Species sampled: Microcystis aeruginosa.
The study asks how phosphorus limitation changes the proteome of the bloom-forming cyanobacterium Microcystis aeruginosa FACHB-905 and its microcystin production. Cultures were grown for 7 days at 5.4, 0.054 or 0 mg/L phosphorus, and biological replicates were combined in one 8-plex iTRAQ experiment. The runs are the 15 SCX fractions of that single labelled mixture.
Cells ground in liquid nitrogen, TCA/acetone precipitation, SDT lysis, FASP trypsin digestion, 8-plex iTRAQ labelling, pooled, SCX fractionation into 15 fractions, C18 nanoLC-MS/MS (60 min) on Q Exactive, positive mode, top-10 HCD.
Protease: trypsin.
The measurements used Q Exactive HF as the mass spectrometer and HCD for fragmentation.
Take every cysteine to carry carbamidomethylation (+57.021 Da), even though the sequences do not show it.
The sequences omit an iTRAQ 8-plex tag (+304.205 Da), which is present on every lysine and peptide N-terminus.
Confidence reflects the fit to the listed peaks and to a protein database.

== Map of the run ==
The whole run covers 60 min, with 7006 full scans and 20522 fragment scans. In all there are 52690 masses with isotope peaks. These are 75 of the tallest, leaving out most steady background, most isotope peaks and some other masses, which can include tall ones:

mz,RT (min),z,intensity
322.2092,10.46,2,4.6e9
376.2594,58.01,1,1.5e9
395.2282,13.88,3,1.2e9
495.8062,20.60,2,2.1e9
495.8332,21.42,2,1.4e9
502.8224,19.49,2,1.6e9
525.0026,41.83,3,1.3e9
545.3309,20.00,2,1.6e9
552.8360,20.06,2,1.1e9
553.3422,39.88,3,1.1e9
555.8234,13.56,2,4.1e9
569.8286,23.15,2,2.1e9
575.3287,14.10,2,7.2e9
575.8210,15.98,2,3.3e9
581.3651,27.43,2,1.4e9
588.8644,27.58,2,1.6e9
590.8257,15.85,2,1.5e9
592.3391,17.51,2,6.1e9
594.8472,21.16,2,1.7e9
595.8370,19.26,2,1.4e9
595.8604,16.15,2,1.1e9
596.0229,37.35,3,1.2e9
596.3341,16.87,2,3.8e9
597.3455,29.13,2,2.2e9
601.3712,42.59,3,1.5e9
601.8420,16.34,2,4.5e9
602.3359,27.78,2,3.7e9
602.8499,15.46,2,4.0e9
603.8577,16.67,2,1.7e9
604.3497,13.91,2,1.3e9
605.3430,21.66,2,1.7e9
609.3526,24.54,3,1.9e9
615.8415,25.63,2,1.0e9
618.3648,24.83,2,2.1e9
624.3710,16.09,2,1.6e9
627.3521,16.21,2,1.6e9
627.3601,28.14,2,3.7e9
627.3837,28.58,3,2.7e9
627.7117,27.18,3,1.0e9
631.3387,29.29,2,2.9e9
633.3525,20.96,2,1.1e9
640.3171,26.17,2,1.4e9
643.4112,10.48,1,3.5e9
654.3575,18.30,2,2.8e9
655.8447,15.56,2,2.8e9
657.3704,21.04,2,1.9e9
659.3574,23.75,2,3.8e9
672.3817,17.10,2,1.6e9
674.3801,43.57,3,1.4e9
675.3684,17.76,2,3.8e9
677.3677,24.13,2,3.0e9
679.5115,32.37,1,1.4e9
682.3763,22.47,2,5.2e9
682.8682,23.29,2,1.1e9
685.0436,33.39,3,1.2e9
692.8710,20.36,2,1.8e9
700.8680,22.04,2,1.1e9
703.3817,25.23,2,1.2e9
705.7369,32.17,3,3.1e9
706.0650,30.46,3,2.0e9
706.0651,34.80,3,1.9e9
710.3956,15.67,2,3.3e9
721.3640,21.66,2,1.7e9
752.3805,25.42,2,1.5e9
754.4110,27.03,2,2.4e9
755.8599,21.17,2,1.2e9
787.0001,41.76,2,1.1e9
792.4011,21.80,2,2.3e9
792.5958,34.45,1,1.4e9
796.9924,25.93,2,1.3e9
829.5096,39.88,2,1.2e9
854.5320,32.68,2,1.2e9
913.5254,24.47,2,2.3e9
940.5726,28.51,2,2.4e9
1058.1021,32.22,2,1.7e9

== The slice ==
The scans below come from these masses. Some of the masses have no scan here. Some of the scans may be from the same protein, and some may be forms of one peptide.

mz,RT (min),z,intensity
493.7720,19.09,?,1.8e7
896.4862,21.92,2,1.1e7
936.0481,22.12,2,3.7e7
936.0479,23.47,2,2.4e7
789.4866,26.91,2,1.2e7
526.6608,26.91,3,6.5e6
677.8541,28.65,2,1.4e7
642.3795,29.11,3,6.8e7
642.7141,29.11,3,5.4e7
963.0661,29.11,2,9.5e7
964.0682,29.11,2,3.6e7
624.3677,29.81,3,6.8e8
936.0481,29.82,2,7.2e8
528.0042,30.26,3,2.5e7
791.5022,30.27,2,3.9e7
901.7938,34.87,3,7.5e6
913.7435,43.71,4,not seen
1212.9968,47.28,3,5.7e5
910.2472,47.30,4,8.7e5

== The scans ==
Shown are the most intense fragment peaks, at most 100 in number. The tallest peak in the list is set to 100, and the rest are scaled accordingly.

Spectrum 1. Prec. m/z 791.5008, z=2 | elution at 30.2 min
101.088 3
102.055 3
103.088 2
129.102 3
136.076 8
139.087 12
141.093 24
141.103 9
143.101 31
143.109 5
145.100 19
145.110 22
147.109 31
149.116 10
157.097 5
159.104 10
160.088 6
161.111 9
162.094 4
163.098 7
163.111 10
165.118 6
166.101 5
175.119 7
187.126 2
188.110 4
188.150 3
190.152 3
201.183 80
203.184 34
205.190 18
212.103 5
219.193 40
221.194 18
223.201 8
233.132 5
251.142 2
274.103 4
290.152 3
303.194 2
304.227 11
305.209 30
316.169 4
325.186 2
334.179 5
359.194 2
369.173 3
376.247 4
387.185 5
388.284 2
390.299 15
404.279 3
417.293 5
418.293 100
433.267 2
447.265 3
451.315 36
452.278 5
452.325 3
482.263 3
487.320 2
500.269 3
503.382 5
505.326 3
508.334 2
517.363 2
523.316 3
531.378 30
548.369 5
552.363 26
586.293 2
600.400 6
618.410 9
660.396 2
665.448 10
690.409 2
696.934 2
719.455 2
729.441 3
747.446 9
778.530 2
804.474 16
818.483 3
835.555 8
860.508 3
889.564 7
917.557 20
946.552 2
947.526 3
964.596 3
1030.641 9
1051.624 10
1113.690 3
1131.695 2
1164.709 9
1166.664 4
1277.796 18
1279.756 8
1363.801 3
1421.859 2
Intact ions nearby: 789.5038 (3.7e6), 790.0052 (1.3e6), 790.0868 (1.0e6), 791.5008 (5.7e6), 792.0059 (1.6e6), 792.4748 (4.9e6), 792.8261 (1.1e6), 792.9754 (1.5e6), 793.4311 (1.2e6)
What each peak is: 451.315 = y1 | 552.363 = y2 | 665.448 = y3 | 778.530 = y4 | 835.555 = y5 | 964.596 = y6 | 1051.624 = y7 | 1164.709 = y8 | 418.293 = b1 | 531.378 = b2 | 618.410 = b3 | 747.446 = b4 | 804.474 = b5 | 917.557 = b6 | 1030.641 = b7 | 1131.695 = b8 | 600.400 = b3-18 | 729.441 = b4-18 | 390.299 = a1 | 503.382 = a2 | 719.455 = a4 | 889.564 = a6 | 274.103 = internal-SEG | 387.185 = internal-ISEG | 102.055 = imm. E | 305.209 = intact tag
First choice: LISEGLITK (99%)
Protein: Bicarbonate transport system substrate-binding protein (MAE_19990, B0JXJ4)

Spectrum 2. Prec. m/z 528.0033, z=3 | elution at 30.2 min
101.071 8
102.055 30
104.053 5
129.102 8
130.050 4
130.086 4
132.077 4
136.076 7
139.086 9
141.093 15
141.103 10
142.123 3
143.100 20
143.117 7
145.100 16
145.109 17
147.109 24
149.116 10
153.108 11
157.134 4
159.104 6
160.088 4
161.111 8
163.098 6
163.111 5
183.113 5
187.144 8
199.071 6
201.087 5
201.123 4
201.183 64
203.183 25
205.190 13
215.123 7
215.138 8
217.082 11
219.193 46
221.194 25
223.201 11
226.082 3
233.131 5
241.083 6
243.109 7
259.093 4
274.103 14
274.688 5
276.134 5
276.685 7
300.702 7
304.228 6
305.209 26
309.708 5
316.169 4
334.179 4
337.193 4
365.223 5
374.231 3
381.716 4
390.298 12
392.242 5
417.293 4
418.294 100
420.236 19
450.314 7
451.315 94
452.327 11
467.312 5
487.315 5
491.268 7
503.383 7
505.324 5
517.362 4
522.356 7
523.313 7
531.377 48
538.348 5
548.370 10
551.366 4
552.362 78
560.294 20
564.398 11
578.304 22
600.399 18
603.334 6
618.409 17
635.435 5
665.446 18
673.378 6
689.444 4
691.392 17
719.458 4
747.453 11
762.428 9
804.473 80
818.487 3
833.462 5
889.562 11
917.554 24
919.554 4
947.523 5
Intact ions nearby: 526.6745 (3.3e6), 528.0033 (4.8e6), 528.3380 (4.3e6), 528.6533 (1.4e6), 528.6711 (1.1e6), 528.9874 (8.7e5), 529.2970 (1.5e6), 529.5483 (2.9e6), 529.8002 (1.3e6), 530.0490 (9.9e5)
The same neutral mass as scan 1, at another charge and at about the same time. The peaks in common include scan 1's b2, b3, b4, b5, b6, y1, y2 and y3.
What each peak is: 451.315 = y1 | 552.362 = y2 | 276.685 = y2^2+ | 665.446 = y3 | 418.294 = b1 | 531.377 = b2 | 618.409 = b3 | 747.453 = b4 | 804.473 = b5 | 917.554 = b6 | 600.399 = b3-18 | 390.298 = a1 | 503.383 = a2 | 719.458 = a4 | 889.562 = a6 | 274.103 = internal-SEG | 102.055 = imm. E | 305.209 = intact tag
First choice: LISEGLITK (99%)
Protein: Bicarbonate transport system substrate-binding protein (MAE_19990, B0JXJ4)

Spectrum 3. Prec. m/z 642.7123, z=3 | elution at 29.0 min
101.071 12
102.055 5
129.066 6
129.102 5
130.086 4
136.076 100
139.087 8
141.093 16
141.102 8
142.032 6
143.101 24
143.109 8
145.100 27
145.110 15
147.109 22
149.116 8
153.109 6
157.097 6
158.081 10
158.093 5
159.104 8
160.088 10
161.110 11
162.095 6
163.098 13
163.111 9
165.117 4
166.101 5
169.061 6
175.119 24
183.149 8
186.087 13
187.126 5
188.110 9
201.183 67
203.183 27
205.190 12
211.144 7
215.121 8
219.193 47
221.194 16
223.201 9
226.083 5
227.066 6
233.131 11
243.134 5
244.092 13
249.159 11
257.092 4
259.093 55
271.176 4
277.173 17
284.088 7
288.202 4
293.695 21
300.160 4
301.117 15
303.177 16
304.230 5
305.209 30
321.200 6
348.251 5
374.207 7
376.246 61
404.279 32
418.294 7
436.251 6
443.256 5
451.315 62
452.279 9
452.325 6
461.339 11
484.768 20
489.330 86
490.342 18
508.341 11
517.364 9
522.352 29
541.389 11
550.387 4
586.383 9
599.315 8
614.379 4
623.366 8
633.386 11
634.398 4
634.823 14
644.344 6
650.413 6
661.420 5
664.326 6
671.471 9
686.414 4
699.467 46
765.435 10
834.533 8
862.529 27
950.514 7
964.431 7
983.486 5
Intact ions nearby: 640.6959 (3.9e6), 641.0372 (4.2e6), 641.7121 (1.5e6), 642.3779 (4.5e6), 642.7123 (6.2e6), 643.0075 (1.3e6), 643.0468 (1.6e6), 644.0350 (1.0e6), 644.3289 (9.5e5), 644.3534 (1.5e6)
What each peak is: 451.315 = y1 | 522.352 = y2 | 650.413 = y3 | 765.435 = y4 | 950.514 = y6 | 376.246 = b1 | 489.330 = b2 | 586.383 = b3 | 699.467 = b4 | 862.529 = b5 | 633.386 = y3-17 | 348.251 = a1 | 461.339 = a2 | 671.471 = a4 | 834.533 = a5 | 374.207 = internal-PIY | 101.071 = imm. Q | 136.076 = imm. Y | 305.209 = intact tag
First choice: ALPIYIGQDQAK with an M+1 precursor (99%)
Protein: BFN domain-containing protein (MAE_32440, B0JLP2)

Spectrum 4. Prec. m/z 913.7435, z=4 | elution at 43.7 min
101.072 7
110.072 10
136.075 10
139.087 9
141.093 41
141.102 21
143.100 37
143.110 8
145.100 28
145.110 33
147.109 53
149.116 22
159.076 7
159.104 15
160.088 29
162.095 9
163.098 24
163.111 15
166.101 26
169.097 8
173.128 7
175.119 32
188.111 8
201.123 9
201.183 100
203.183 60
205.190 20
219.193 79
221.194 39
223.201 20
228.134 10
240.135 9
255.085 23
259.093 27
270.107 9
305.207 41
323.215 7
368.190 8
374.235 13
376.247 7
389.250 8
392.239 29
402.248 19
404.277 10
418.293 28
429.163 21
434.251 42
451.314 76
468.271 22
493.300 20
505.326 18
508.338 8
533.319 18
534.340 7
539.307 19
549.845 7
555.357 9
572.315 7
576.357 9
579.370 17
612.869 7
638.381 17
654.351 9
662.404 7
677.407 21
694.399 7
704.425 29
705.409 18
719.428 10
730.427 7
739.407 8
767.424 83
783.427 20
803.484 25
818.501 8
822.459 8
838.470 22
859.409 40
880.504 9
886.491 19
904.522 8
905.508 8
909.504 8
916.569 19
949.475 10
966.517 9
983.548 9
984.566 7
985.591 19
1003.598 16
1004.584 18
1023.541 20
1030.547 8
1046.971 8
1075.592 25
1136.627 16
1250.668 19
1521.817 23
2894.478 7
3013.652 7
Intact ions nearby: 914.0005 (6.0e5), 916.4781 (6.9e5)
What each peak is: 451.314 = y1 | 783.427 = y4 | 983.548 = y6 | 468.271 = b1 | 654.351 = b2 | 767.424 = b3 | 838.470 = b4 | 909.504 = b5 | 966.517 = b6 | 1023.541 = b7 | 1136.627 = b8 | 1250.668 = b9 | 719.428 = y4-64 | 818.501 = y5-64 | 136.075 = imm. Y | 305.207 = intact tag
First choice: YWLAAGGINPDTDINLIAVPAAQTVANM(ox)K (90%)
Protein: Bicarbonate transport system substrate-binding protein (MAE_19990, B0JXJ4)

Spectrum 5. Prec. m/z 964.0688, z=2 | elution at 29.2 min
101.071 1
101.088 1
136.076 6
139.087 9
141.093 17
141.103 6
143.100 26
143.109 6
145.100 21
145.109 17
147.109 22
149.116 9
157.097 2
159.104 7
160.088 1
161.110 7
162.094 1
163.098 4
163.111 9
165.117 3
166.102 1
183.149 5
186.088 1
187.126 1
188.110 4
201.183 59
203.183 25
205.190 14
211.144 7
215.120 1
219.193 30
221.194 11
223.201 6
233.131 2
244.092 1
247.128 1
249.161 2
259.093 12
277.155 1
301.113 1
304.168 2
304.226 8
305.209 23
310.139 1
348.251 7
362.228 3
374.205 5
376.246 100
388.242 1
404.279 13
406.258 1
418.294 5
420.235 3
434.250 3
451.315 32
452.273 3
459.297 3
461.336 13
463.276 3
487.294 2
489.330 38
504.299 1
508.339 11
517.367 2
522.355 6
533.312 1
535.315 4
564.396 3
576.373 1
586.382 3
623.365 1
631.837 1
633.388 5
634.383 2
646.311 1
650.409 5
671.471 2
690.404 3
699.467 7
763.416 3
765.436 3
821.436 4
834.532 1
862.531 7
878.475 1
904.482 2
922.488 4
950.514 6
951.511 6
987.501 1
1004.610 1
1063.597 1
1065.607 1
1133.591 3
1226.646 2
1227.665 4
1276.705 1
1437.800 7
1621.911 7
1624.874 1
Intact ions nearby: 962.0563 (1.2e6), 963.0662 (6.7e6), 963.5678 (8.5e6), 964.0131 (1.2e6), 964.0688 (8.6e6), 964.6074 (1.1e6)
What each peak is: 451.315 = y1 | 522.355 = y2 | 650.409 = y3 | 765.436 = y4 | 950.514 = y6 | 1063.597 = y7 | 376.246 = b1 | 489.330 = b2 | 586.382 = b3 | 699.467 = b4 | 862.531 = b5 | 633.388 = y3-17 | 348.251 = a1 | 461.336 = a2 | 671.471 = a4 | 834.532 = a5 | 301.113 = internal-GQD | 374.205 = internal-PIY | 101.071 = imm. Q | 136.076 = imm. Y | 305.209 = intact tag | 951.511 = y6 M+1
First choice: ALPIYIGQDQAK with an M+2 precursor (99%)
Protein: BFN domain-containing protein (MAE_32440, B0JLP2)

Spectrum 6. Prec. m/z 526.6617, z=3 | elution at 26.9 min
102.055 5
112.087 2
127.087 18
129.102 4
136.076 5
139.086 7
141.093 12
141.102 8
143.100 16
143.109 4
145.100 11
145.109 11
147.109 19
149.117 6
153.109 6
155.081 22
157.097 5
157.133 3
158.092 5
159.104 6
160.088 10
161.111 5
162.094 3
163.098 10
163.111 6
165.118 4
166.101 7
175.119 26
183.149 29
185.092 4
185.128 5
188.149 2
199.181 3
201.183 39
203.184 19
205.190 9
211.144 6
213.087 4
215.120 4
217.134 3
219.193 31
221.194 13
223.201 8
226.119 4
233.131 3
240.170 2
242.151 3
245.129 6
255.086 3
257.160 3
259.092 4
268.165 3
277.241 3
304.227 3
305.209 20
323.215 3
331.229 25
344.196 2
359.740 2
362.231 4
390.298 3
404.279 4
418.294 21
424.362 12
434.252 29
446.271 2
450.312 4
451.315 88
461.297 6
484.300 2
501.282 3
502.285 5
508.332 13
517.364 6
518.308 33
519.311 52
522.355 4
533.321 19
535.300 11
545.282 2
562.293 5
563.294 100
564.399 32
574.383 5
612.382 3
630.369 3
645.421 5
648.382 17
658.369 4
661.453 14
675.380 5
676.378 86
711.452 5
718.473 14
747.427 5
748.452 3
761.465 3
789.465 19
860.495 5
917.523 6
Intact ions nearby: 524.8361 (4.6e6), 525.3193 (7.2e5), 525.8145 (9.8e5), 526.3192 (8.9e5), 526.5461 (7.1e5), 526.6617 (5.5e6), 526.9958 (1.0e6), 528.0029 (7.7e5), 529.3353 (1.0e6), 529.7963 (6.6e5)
What each peak is: 451.315 = y1 | 564.399 = y2 | 661.453 = y3 | 331.229 = y3^2+ | 718.473 = y4 | 359.740 = y4^2+ | 434.252 = b1 | 563.294 = b2 | 676.378 = b3 | 789.465 = b4 | 860.495 = b5 | 917.523 = b6 | 545.282 = b2-18 | 658.369 = b3-18 | 535.300 = a2 | 648.382 = a3 | 761.465 = a4 | 226.119 = internal-AGP | 268.165 = internal-GPL | 102.055 = imm. E | 305.209 = intact tag
First choice: EEIIAGPLK (99%)
Protein: Bicarbonate transport system substrate-binding protein (MAE_19990, B0JXJ4)

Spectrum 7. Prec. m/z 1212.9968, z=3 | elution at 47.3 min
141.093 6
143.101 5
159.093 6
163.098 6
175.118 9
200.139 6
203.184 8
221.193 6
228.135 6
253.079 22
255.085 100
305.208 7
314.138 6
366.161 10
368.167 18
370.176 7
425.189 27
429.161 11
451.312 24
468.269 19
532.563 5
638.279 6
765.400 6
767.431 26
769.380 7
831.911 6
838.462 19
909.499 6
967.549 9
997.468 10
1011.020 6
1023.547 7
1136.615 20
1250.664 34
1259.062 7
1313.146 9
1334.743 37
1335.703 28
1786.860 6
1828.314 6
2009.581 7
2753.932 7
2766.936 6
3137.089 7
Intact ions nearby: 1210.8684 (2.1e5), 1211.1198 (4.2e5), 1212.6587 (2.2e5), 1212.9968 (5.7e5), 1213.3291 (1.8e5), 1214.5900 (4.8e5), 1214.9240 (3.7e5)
What each peak is: 451.312 = y1 | 967.549 = y6 | 1335.703 = y23^2+ | 468.269 = b1 | 767.431 = b3 | 838.462 = b4 | 909.499 = b5 | 1023.547 = b7 | 1136.615 = b8 | 1250.664 = b9 | 159.093 = imm. W | 305.208 = intact tag
First choice: YWLAAGGINPDTDINLIAVPAAQTVANMK with an M+1 precursor (85%); else anything else (15%)
Protein: Bicarbonate transport system substrate-binding protein (MAE_19990, B0JXJ4)

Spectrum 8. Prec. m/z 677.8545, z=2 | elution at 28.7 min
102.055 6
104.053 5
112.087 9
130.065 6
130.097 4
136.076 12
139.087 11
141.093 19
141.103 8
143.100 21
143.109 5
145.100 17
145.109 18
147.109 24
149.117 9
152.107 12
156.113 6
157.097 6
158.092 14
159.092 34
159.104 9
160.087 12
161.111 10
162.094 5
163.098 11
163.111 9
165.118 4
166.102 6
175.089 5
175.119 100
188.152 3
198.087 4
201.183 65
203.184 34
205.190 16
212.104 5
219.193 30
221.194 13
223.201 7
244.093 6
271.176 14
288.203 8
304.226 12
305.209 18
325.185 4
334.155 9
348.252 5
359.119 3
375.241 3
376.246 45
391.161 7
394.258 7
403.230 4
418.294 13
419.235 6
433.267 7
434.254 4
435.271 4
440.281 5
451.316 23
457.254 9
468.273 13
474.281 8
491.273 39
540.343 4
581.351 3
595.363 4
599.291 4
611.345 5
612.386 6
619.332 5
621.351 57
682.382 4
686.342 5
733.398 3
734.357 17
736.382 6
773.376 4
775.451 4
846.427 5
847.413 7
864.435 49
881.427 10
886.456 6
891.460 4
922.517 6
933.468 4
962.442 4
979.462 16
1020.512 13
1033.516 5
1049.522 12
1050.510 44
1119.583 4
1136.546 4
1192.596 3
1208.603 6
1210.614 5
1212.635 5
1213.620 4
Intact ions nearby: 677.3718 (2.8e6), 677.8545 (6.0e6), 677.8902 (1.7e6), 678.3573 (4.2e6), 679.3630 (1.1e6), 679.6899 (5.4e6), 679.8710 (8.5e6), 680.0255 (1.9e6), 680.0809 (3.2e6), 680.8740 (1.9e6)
What each peak is: 175.119 = y1 | 288.203 = y2 | 474.281 = y3 | 621.351 = y4 | 736.382 = y5 | 864.435 = y6 | 979.462 = y7 | 376.246 = b1 | 491.273 = b2 | 619.332 = b3 | 734.357 = b4 | 881.427 = b5 | 158.092 = y1-17 | 271.176 = y2-17 | 457.254 = y3-17 | 846.427 = y6-18 | 847.413 = y6-17 | 962.442 = y7-17 | 348.252 = a1 | 359.119 = internal-N(deam)QD | 391.161 = internal-QDF | 112.087 = imm. R-17 | 159.092 = imm. W
First choice: AN(deam)QDFWIR (99%)
Protein: Bicarbonate transport system substrate-binding protein (MAE_19990, B0JXJ4)

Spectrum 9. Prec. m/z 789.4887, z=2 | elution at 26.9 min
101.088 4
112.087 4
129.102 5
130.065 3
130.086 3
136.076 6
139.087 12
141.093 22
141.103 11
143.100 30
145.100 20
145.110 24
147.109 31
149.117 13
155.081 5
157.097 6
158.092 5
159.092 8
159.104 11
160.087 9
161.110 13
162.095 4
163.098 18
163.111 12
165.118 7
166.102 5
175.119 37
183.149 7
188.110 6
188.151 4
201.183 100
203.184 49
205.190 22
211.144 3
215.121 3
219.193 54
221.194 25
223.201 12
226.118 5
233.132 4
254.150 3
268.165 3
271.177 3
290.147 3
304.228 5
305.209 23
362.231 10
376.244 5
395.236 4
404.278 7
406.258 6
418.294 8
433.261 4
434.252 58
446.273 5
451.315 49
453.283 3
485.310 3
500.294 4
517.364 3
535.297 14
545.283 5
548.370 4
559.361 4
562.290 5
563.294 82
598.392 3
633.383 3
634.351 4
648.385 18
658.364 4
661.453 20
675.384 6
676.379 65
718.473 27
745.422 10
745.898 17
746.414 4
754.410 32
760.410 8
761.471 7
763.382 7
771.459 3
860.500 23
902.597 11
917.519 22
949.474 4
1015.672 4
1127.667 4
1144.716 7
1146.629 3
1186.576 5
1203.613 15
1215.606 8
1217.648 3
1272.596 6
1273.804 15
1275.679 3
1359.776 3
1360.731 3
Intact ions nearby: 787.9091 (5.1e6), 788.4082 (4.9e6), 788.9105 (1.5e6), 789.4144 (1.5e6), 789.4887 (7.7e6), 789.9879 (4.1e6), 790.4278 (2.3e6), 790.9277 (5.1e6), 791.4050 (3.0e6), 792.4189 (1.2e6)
Same neutral mass as scan 6, in a different charge state and at about the same time. Recurring here: scan 6's b1, b2, b3, b5, b6, y1, y3 and y4.
What each peak is: 451.315 = y1 | 661.453 = y3 | 718.473 = y4 | 902.597 = y6 | 1015.672 = y7 | 1144.716 = y8 | 434.252 = b1 | 563.294 = b2 | 676.379 = b3 | 860.500 = b5 | 917.519 = b6 | 1127.667 = b8 | 545.283 = b2-18 | 658.364 = b3-18 | 771.459 = b4-18 | 406.258 = a1 | 535.297 = a2 | 648.385 = a3 | 226.118 = internal-AGP | 268.165 = internal-GPL | 305.209 = intact tag
First choice: EEIIAGPLK (99%)
Protein: Bicarbonate transport system substrate-binding protein (MAE_19990, B0JXJ4)

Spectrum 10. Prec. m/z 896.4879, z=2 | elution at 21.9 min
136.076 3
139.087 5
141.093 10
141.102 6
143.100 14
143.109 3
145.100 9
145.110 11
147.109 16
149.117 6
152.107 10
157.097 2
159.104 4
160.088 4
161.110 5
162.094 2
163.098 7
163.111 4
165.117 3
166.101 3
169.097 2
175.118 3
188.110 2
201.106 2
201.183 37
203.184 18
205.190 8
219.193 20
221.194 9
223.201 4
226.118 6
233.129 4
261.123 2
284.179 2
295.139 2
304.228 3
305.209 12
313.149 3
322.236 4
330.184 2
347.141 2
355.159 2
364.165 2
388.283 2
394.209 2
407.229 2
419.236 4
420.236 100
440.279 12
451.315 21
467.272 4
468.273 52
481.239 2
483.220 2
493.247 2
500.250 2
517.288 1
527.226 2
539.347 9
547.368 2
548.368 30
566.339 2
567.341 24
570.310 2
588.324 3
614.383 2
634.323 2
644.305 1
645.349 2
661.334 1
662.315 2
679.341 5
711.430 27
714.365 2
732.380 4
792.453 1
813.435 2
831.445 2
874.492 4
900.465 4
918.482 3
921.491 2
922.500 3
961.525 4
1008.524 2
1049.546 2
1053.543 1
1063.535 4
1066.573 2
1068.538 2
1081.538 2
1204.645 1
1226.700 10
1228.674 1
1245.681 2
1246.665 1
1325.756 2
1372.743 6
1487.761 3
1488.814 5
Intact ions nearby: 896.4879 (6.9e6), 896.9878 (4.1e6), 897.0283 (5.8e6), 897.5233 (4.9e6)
What each peak is: 451.315 = y1 | 614.383 = y2 | 711.430 = y3 | 874.492 = y4 | 961.525 = y5 | 1204.645 = y8 | 1372.743 = y10 | 420.236 = b1 | 517.288 = b2 | 588.324 = b3 | 645.349 = b4 | 732.380 = b5 | 831.445 = b6 | 918.482 = b7 | 1081.538 = b8 | 570.310 = b3-18 | 714.365 = b5-18 | 813.435 = b6-18 | 900.465 = b7-18 | 1063.535 = b8-18 | 1053.543 = a8 | 226.118 = internal-PAG | 313.149 = internal-PAGS | 136.076 = imm. Y | 305.209 = intact tag
First choice: DPAGSVSYPYK (99%)
Protein: Bicarbonate transport system substrate-binding protein (MAE_19990, B0JXJ4)

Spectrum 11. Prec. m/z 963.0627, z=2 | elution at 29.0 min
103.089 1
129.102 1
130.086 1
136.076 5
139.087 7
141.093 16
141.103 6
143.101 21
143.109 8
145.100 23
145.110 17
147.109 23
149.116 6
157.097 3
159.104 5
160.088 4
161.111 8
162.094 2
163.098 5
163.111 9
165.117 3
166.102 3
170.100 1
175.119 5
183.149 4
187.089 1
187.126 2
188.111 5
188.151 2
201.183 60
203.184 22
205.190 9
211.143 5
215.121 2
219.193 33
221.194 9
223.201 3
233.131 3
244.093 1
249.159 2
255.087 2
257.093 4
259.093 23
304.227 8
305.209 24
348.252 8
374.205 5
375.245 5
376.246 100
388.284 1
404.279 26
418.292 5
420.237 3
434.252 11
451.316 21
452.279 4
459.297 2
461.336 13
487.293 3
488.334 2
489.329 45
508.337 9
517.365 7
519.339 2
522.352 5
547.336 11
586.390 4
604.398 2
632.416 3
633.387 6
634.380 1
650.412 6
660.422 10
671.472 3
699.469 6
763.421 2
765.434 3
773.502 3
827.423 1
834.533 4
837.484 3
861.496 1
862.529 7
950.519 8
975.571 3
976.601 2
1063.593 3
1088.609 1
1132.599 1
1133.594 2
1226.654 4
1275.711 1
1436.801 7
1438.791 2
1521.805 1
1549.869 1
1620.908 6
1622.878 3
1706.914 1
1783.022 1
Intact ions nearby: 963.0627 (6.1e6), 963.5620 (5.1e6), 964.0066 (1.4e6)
What each peak is: 451.316 = y1 | 522.352 = y2 | 650.412 = y3 | 765.434 = y4 | 950.519 = y6 | 1063.593 = y7 | 1226.654 = y8 | 1436.801 = y10 | 1549.869 = y11 | 376.246 = b1 | 489.329 = b2 | 586.390 = b3 | 699.469 = b4 | 862.529 = b5 | 1275.711 = b9 | 633.387 = y3-17 | 348.252 = a1 | 461.336 = a2 | 671.472 = a4 | 834.533 = a5 | 374.205 = internal-PIY | 136.076 = imm. Y | 305.209 = intact tag
First choice: ALPIYIGQDQAK (99%)
Protein: BFN domain-containing protein (MAE_32440, B0JLP2)

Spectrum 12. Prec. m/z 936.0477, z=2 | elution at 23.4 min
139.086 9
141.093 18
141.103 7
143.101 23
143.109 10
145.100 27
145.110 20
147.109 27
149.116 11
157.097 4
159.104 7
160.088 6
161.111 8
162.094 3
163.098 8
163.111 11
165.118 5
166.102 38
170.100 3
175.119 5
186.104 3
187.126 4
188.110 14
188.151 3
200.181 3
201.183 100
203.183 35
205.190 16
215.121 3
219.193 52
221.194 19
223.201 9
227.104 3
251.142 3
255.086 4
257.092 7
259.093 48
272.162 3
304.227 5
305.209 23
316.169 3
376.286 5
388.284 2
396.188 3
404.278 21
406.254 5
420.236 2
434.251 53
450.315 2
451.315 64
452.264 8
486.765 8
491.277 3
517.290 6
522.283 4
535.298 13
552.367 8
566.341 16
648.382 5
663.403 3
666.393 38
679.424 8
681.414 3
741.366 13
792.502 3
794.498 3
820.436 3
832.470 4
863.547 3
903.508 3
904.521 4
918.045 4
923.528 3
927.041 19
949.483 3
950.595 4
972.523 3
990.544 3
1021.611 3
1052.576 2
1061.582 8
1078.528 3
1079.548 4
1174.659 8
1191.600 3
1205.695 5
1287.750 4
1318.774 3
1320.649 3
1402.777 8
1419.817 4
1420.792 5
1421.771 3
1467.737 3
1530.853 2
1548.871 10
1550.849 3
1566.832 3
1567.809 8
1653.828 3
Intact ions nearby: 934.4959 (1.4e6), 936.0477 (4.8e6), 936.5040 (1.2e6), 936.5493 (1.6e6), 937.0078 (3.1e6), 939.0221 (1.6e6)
What each peak is: 451.315 = y1 | 566.341 = y2 | 679.424 = y3 | 792.502 = y4 | 863.547 = y5 | 1021.611 = y7 | 434.251 = b1 | 535.298 = b2 | 648.382 = b3 | 1205.695 = y9-18 | 1318.774 = y10-18 | 1419.817 = y11-18 | 517.290 = b2-18 | 832.470 = b5-18 | 903.508 = b6-18 | 1174.659 = b9-18 | 406.254 = a1 | 927.041 = p-18^2+ | 305.209 = intact tag
First choice: ETLTTASALIDK (99%)
Protein: Bicarbonate transport system substrate-binding protein (MAE_19990, B0JXJ4)

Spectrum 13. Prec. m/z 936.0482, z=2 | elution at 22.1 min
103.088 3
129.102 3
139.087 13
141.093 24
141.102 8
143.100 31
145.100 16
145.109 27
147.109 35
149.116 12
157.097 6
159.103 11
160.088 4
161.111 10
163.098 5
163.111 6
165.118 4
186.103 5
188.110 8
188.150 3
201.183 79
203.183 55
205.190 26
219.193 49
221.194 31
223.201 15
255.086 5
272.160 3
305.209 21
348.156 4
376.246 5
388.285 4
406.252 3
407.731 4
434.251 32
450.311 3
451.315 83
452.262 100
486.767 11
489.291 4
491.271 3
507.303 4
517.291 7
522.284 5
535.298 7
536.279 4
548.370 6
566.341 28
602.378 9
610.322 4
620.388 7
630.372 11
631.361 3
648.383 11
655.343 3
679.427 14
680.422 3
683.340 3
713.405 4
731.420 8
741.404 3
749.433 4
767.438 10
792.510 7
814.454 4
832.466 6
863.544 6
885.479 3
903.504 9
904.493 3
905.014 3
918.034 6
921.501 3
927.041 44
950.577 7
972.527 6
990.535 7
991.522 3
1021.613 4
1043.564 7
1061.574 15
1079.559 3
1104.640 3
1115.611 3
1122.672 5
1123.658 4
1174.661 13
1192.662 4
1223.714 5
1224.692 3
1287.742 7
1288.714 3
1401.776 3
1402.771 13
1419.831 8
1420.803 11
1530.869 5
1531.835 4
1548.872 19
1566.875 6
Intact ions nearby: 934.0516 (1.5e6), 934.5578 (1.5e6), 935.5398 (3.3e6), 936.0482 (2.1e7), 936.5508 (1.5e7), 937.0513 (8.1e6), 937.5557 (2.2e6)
The same precursor as scan 12. Recurring here: that scan's b2, b3, y1, y2, y3, y4, y5 and y7.
What each peak is: 451.315 = y1 | 566.341 = y2 | 679.427 = y3 | 792.510 = y4 | 863.544 = y5 | 950.577 = y6 | 1021.613 = y7 | 1122.672 = y8 | 1223.714 = y9 | 434.251 = b1 | 535.298 = b2 | 648.383 = b3 | 749.433 = b4 | 921.501 = b6 | 1192.662 = b9 | 1104.640 = y8-18 | 1419.831 = y11-18 | 1420.803 = y11-17 | 517.291 = b2-18 | 630.372 = b3-18 | 731.420 = b4-18 | 832.466 = b5-18 | 903.504 = b6-18 | 990.535 = b7-18 | 1061.574 = b8-18 | 1174.661 = b9-18 | 1287.742 = b10-18 | 1402.771 = b11-18 | 406.252 = a1 | 507.303 = a2 | 620.388 = a3 | 927.041 = p-18^2+ | 272.160 = internal-SAL | 305.209 = intact tag
First choice: ETLTTASALIDK (99%)
Protein: Bicarbonate transport system substrate-binding protein (MAE_19990, B0JXJ4)

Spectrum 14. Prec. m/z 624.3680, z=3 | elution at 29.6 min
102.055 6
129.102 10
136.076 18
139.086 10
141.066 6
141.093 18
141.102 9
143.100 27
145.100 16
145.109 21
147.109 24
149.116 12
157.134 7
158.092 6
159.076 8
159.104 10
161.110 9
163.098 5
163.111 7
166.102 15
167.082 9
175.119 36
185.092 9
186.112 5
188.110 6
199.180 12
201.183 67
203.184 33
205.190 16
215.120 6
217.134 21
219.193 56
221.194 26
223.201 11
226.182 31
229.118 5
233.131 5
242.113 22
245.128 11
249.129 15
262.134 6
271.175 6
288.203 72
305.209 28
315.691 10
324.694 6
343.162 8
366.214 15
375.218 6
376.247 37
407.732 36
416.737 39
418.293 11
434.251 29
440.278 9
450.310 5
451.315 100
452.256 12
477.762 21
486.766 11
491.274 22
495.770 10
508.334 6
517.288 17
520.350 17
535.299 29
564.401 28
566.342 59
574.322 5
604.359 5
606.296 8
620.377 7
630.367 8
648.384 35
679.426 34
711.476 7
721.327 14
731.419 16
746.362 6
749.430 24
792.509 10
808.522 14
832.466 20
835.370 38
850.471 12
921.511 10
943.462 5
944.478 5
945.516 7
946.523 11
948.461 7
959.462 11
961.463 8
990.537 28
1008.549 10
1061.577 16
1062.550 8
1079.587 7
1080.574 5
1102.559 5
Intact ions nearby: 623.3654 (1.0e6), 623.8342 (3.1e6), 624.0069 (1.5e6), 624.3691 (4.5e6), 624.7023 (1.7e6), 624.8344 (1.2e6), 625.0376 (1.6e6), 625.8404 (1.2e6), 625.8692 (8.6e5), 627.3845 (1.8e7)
Same neutral mass as scan 13, in a different charge state, but 7 min later. Recurring here: scan 13's b2, b3, b4, b6, y1, y2, y3 and y4.
What each peak is: 451.315 = y1 | 566.342 = y2 | 679.426 = y3 | 792.509 = y4 | 434.251 = b1 | 535.299 = b2 | 648.384 = b3 | 749.430 = b4 | 850.471 = b5 | 921.511 = b6 | 1008.549 = b7 | 1079.587 = b8 | 517.288 = b2-18 | 630.367 = b3-18 | 731.419 = b4-18 | 832.466 = b5-18 | 990.537 = b7-18 | 1061.577 = b8-18 | 102.055 = imm. E | 305.209 = intact tag
First choice: ETLTTASALIDK (99%)
Protein: Bicarbonate transport system substrate-binding protein (MAE_19990, B0JXJ4)

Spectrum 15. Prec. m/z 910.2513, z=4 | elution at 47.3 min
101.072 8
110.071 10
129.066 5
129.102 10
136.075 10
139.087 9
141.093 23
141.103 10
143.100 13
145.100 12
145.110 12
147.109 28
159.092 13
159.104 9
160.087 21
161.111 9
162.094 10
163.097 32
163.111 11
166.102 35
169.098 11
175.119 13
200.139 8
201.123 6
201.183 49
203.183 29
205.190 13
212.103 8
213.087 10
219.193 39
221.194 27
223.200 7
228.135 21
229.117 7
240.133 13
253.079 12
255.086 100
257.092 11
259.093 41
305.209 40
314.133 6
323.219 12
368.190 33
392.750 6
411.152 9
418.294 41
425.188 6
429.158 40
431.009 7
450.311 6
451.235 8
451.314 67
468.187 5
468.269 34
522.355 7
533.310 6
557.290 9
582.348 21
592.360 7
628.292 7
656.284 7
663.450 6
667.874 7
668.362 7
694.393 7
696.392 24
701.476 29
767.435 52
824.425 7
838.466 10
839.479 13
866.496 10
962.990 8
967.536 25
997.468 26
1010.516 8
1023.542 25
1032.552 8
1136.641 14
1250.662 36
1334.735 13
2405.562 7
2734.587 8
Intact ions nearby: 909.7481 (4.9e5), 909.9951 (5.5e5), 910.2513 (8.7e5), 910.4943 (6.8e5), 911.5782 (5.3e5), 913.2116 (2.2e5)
What each peak is: 451.314 = y1 | 582.348 = y2 | 696.392 = y3 | 866.496 = y5 | 967.536 = y6 | 1334.735 = y10 | 667.874 = y10^2+ | 468.269 = b1 | 767.435 = b3 | 838.466 = b4 | 1023.542 = b7 | 1136.641 = b8 | 1250.662 = b9 | 240.133 = internal-PAA | 314.133 = internal-PDT | 368.190 = internal-PAAQ | 429.158 = internal-PDTD | 656.284 = internal-PDTDIN | 136.075 = imm. Y | 159.092 = imm. W | 305.209 = intact tag
First choice: YWLAAGGINPDTDINLIAVPAAQTVANMK with an M+2 precursor (80%); else YWLAAGGINPDTDIN(deam)LIAVPAAQTVANMK with an M+1 precursor (10%)
A deamidated peptide is hard to tell from a heavier isotope of the unmodified one.
Protein: Bicarbonate transport system substrate-binding protein (MAE_19990, B0JXJ4)

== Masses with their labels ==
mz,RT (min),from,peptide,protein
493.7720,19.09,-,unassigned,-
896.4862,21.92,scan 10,DPAGSVSYPYK,Bicarbonate transport system substrate-binding protein (B0JXJ4)
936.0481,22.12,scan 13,ETLTTASALIDK,Bicarbonate transport system substrate-binding protein (B0JXJ4)
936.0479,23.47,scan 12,ETLTTASALIDK,Bicarbonate transport system substrate-binding protein (B0JXJ4)
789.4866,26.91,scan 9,EEIIAGPLK,Bicarbonate transport system substrate-binding protein (B0JXJ4)
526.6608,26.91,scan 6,EEIIAGPLK,Bicarbonate transport system substrate-binding protein (B0JXJ4)
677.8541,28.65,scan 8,AN(deam)QDFWIR,Bicarbonate transport system substrate-binding protein (B0JXJ4)
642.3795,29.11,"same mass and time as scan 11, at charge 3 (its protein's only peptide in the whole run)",ALPIYIGQDQAK,BFN domain-containing protein (B0JLP2) (rests on one peptide)
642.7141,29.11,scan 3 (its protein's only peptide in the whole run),ALPIYIGQDQAK with an M+1 precursor,BFN domain-containing protein (B0JLP2) (rests on one peptide)
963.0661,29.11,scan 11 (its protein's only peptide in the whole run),ALPIYIGQDQAK,BFN domain-containing protein (B0JLP2) (rests on one peptide)
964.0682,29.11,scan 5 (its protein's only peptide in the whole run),ALPIYIGQDQAK with an M+2 precursor,BFN domain-containing protein (B0JLP2) (rests on one peptide)
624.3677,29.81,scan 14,ETLTTASALIDK,Bicarbonate transport system substrate-binding protein (B0JXJ4)
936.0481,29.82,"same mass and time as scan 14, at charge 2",ETLTTASALIDK,Bicarbonate transport system substrate-binding protein (B0JXJ4)
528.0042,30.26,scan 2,LISEGLITK,Bicarbonate transport system substrate-binding protein (B0JXJ4)
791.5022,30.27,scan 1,LISEGLITK,Bicarbonate transport system substrate-binding protein (B0JXJ4)
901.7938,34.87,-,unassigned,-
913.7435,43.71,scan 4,YWLAAGGINPDTDINLIAVPAAQTVANM(ox)K,Bicarbonate transport system substrate-binding protein (B0JXJ4)
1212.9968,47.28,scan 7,YWLAAGGINPDTDINLIAVPAAQTVANMK with an M+1 precursor,Bicarbonate transport system substrate-binding protein (B0JXJ4)
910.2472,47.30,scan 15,YWLAAGGINPDTDINLIAVPAAQTVANMK with an M+2 precursor (uncertain),Bicarbonate transport system substrate-binding protein (B0JXJ4)

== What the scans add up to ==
- Scans 1, 2, 4, 6, 7, 8, 9, 10, 12, 13, 14 and 15: 6 peptides of Bicarbonate transport system substrate-binding protein (MAE_19990, B0JXJ4). These scans cover residues 129-137, 198-234, 326-334, 358-368 and 387-398 of its 452 residues.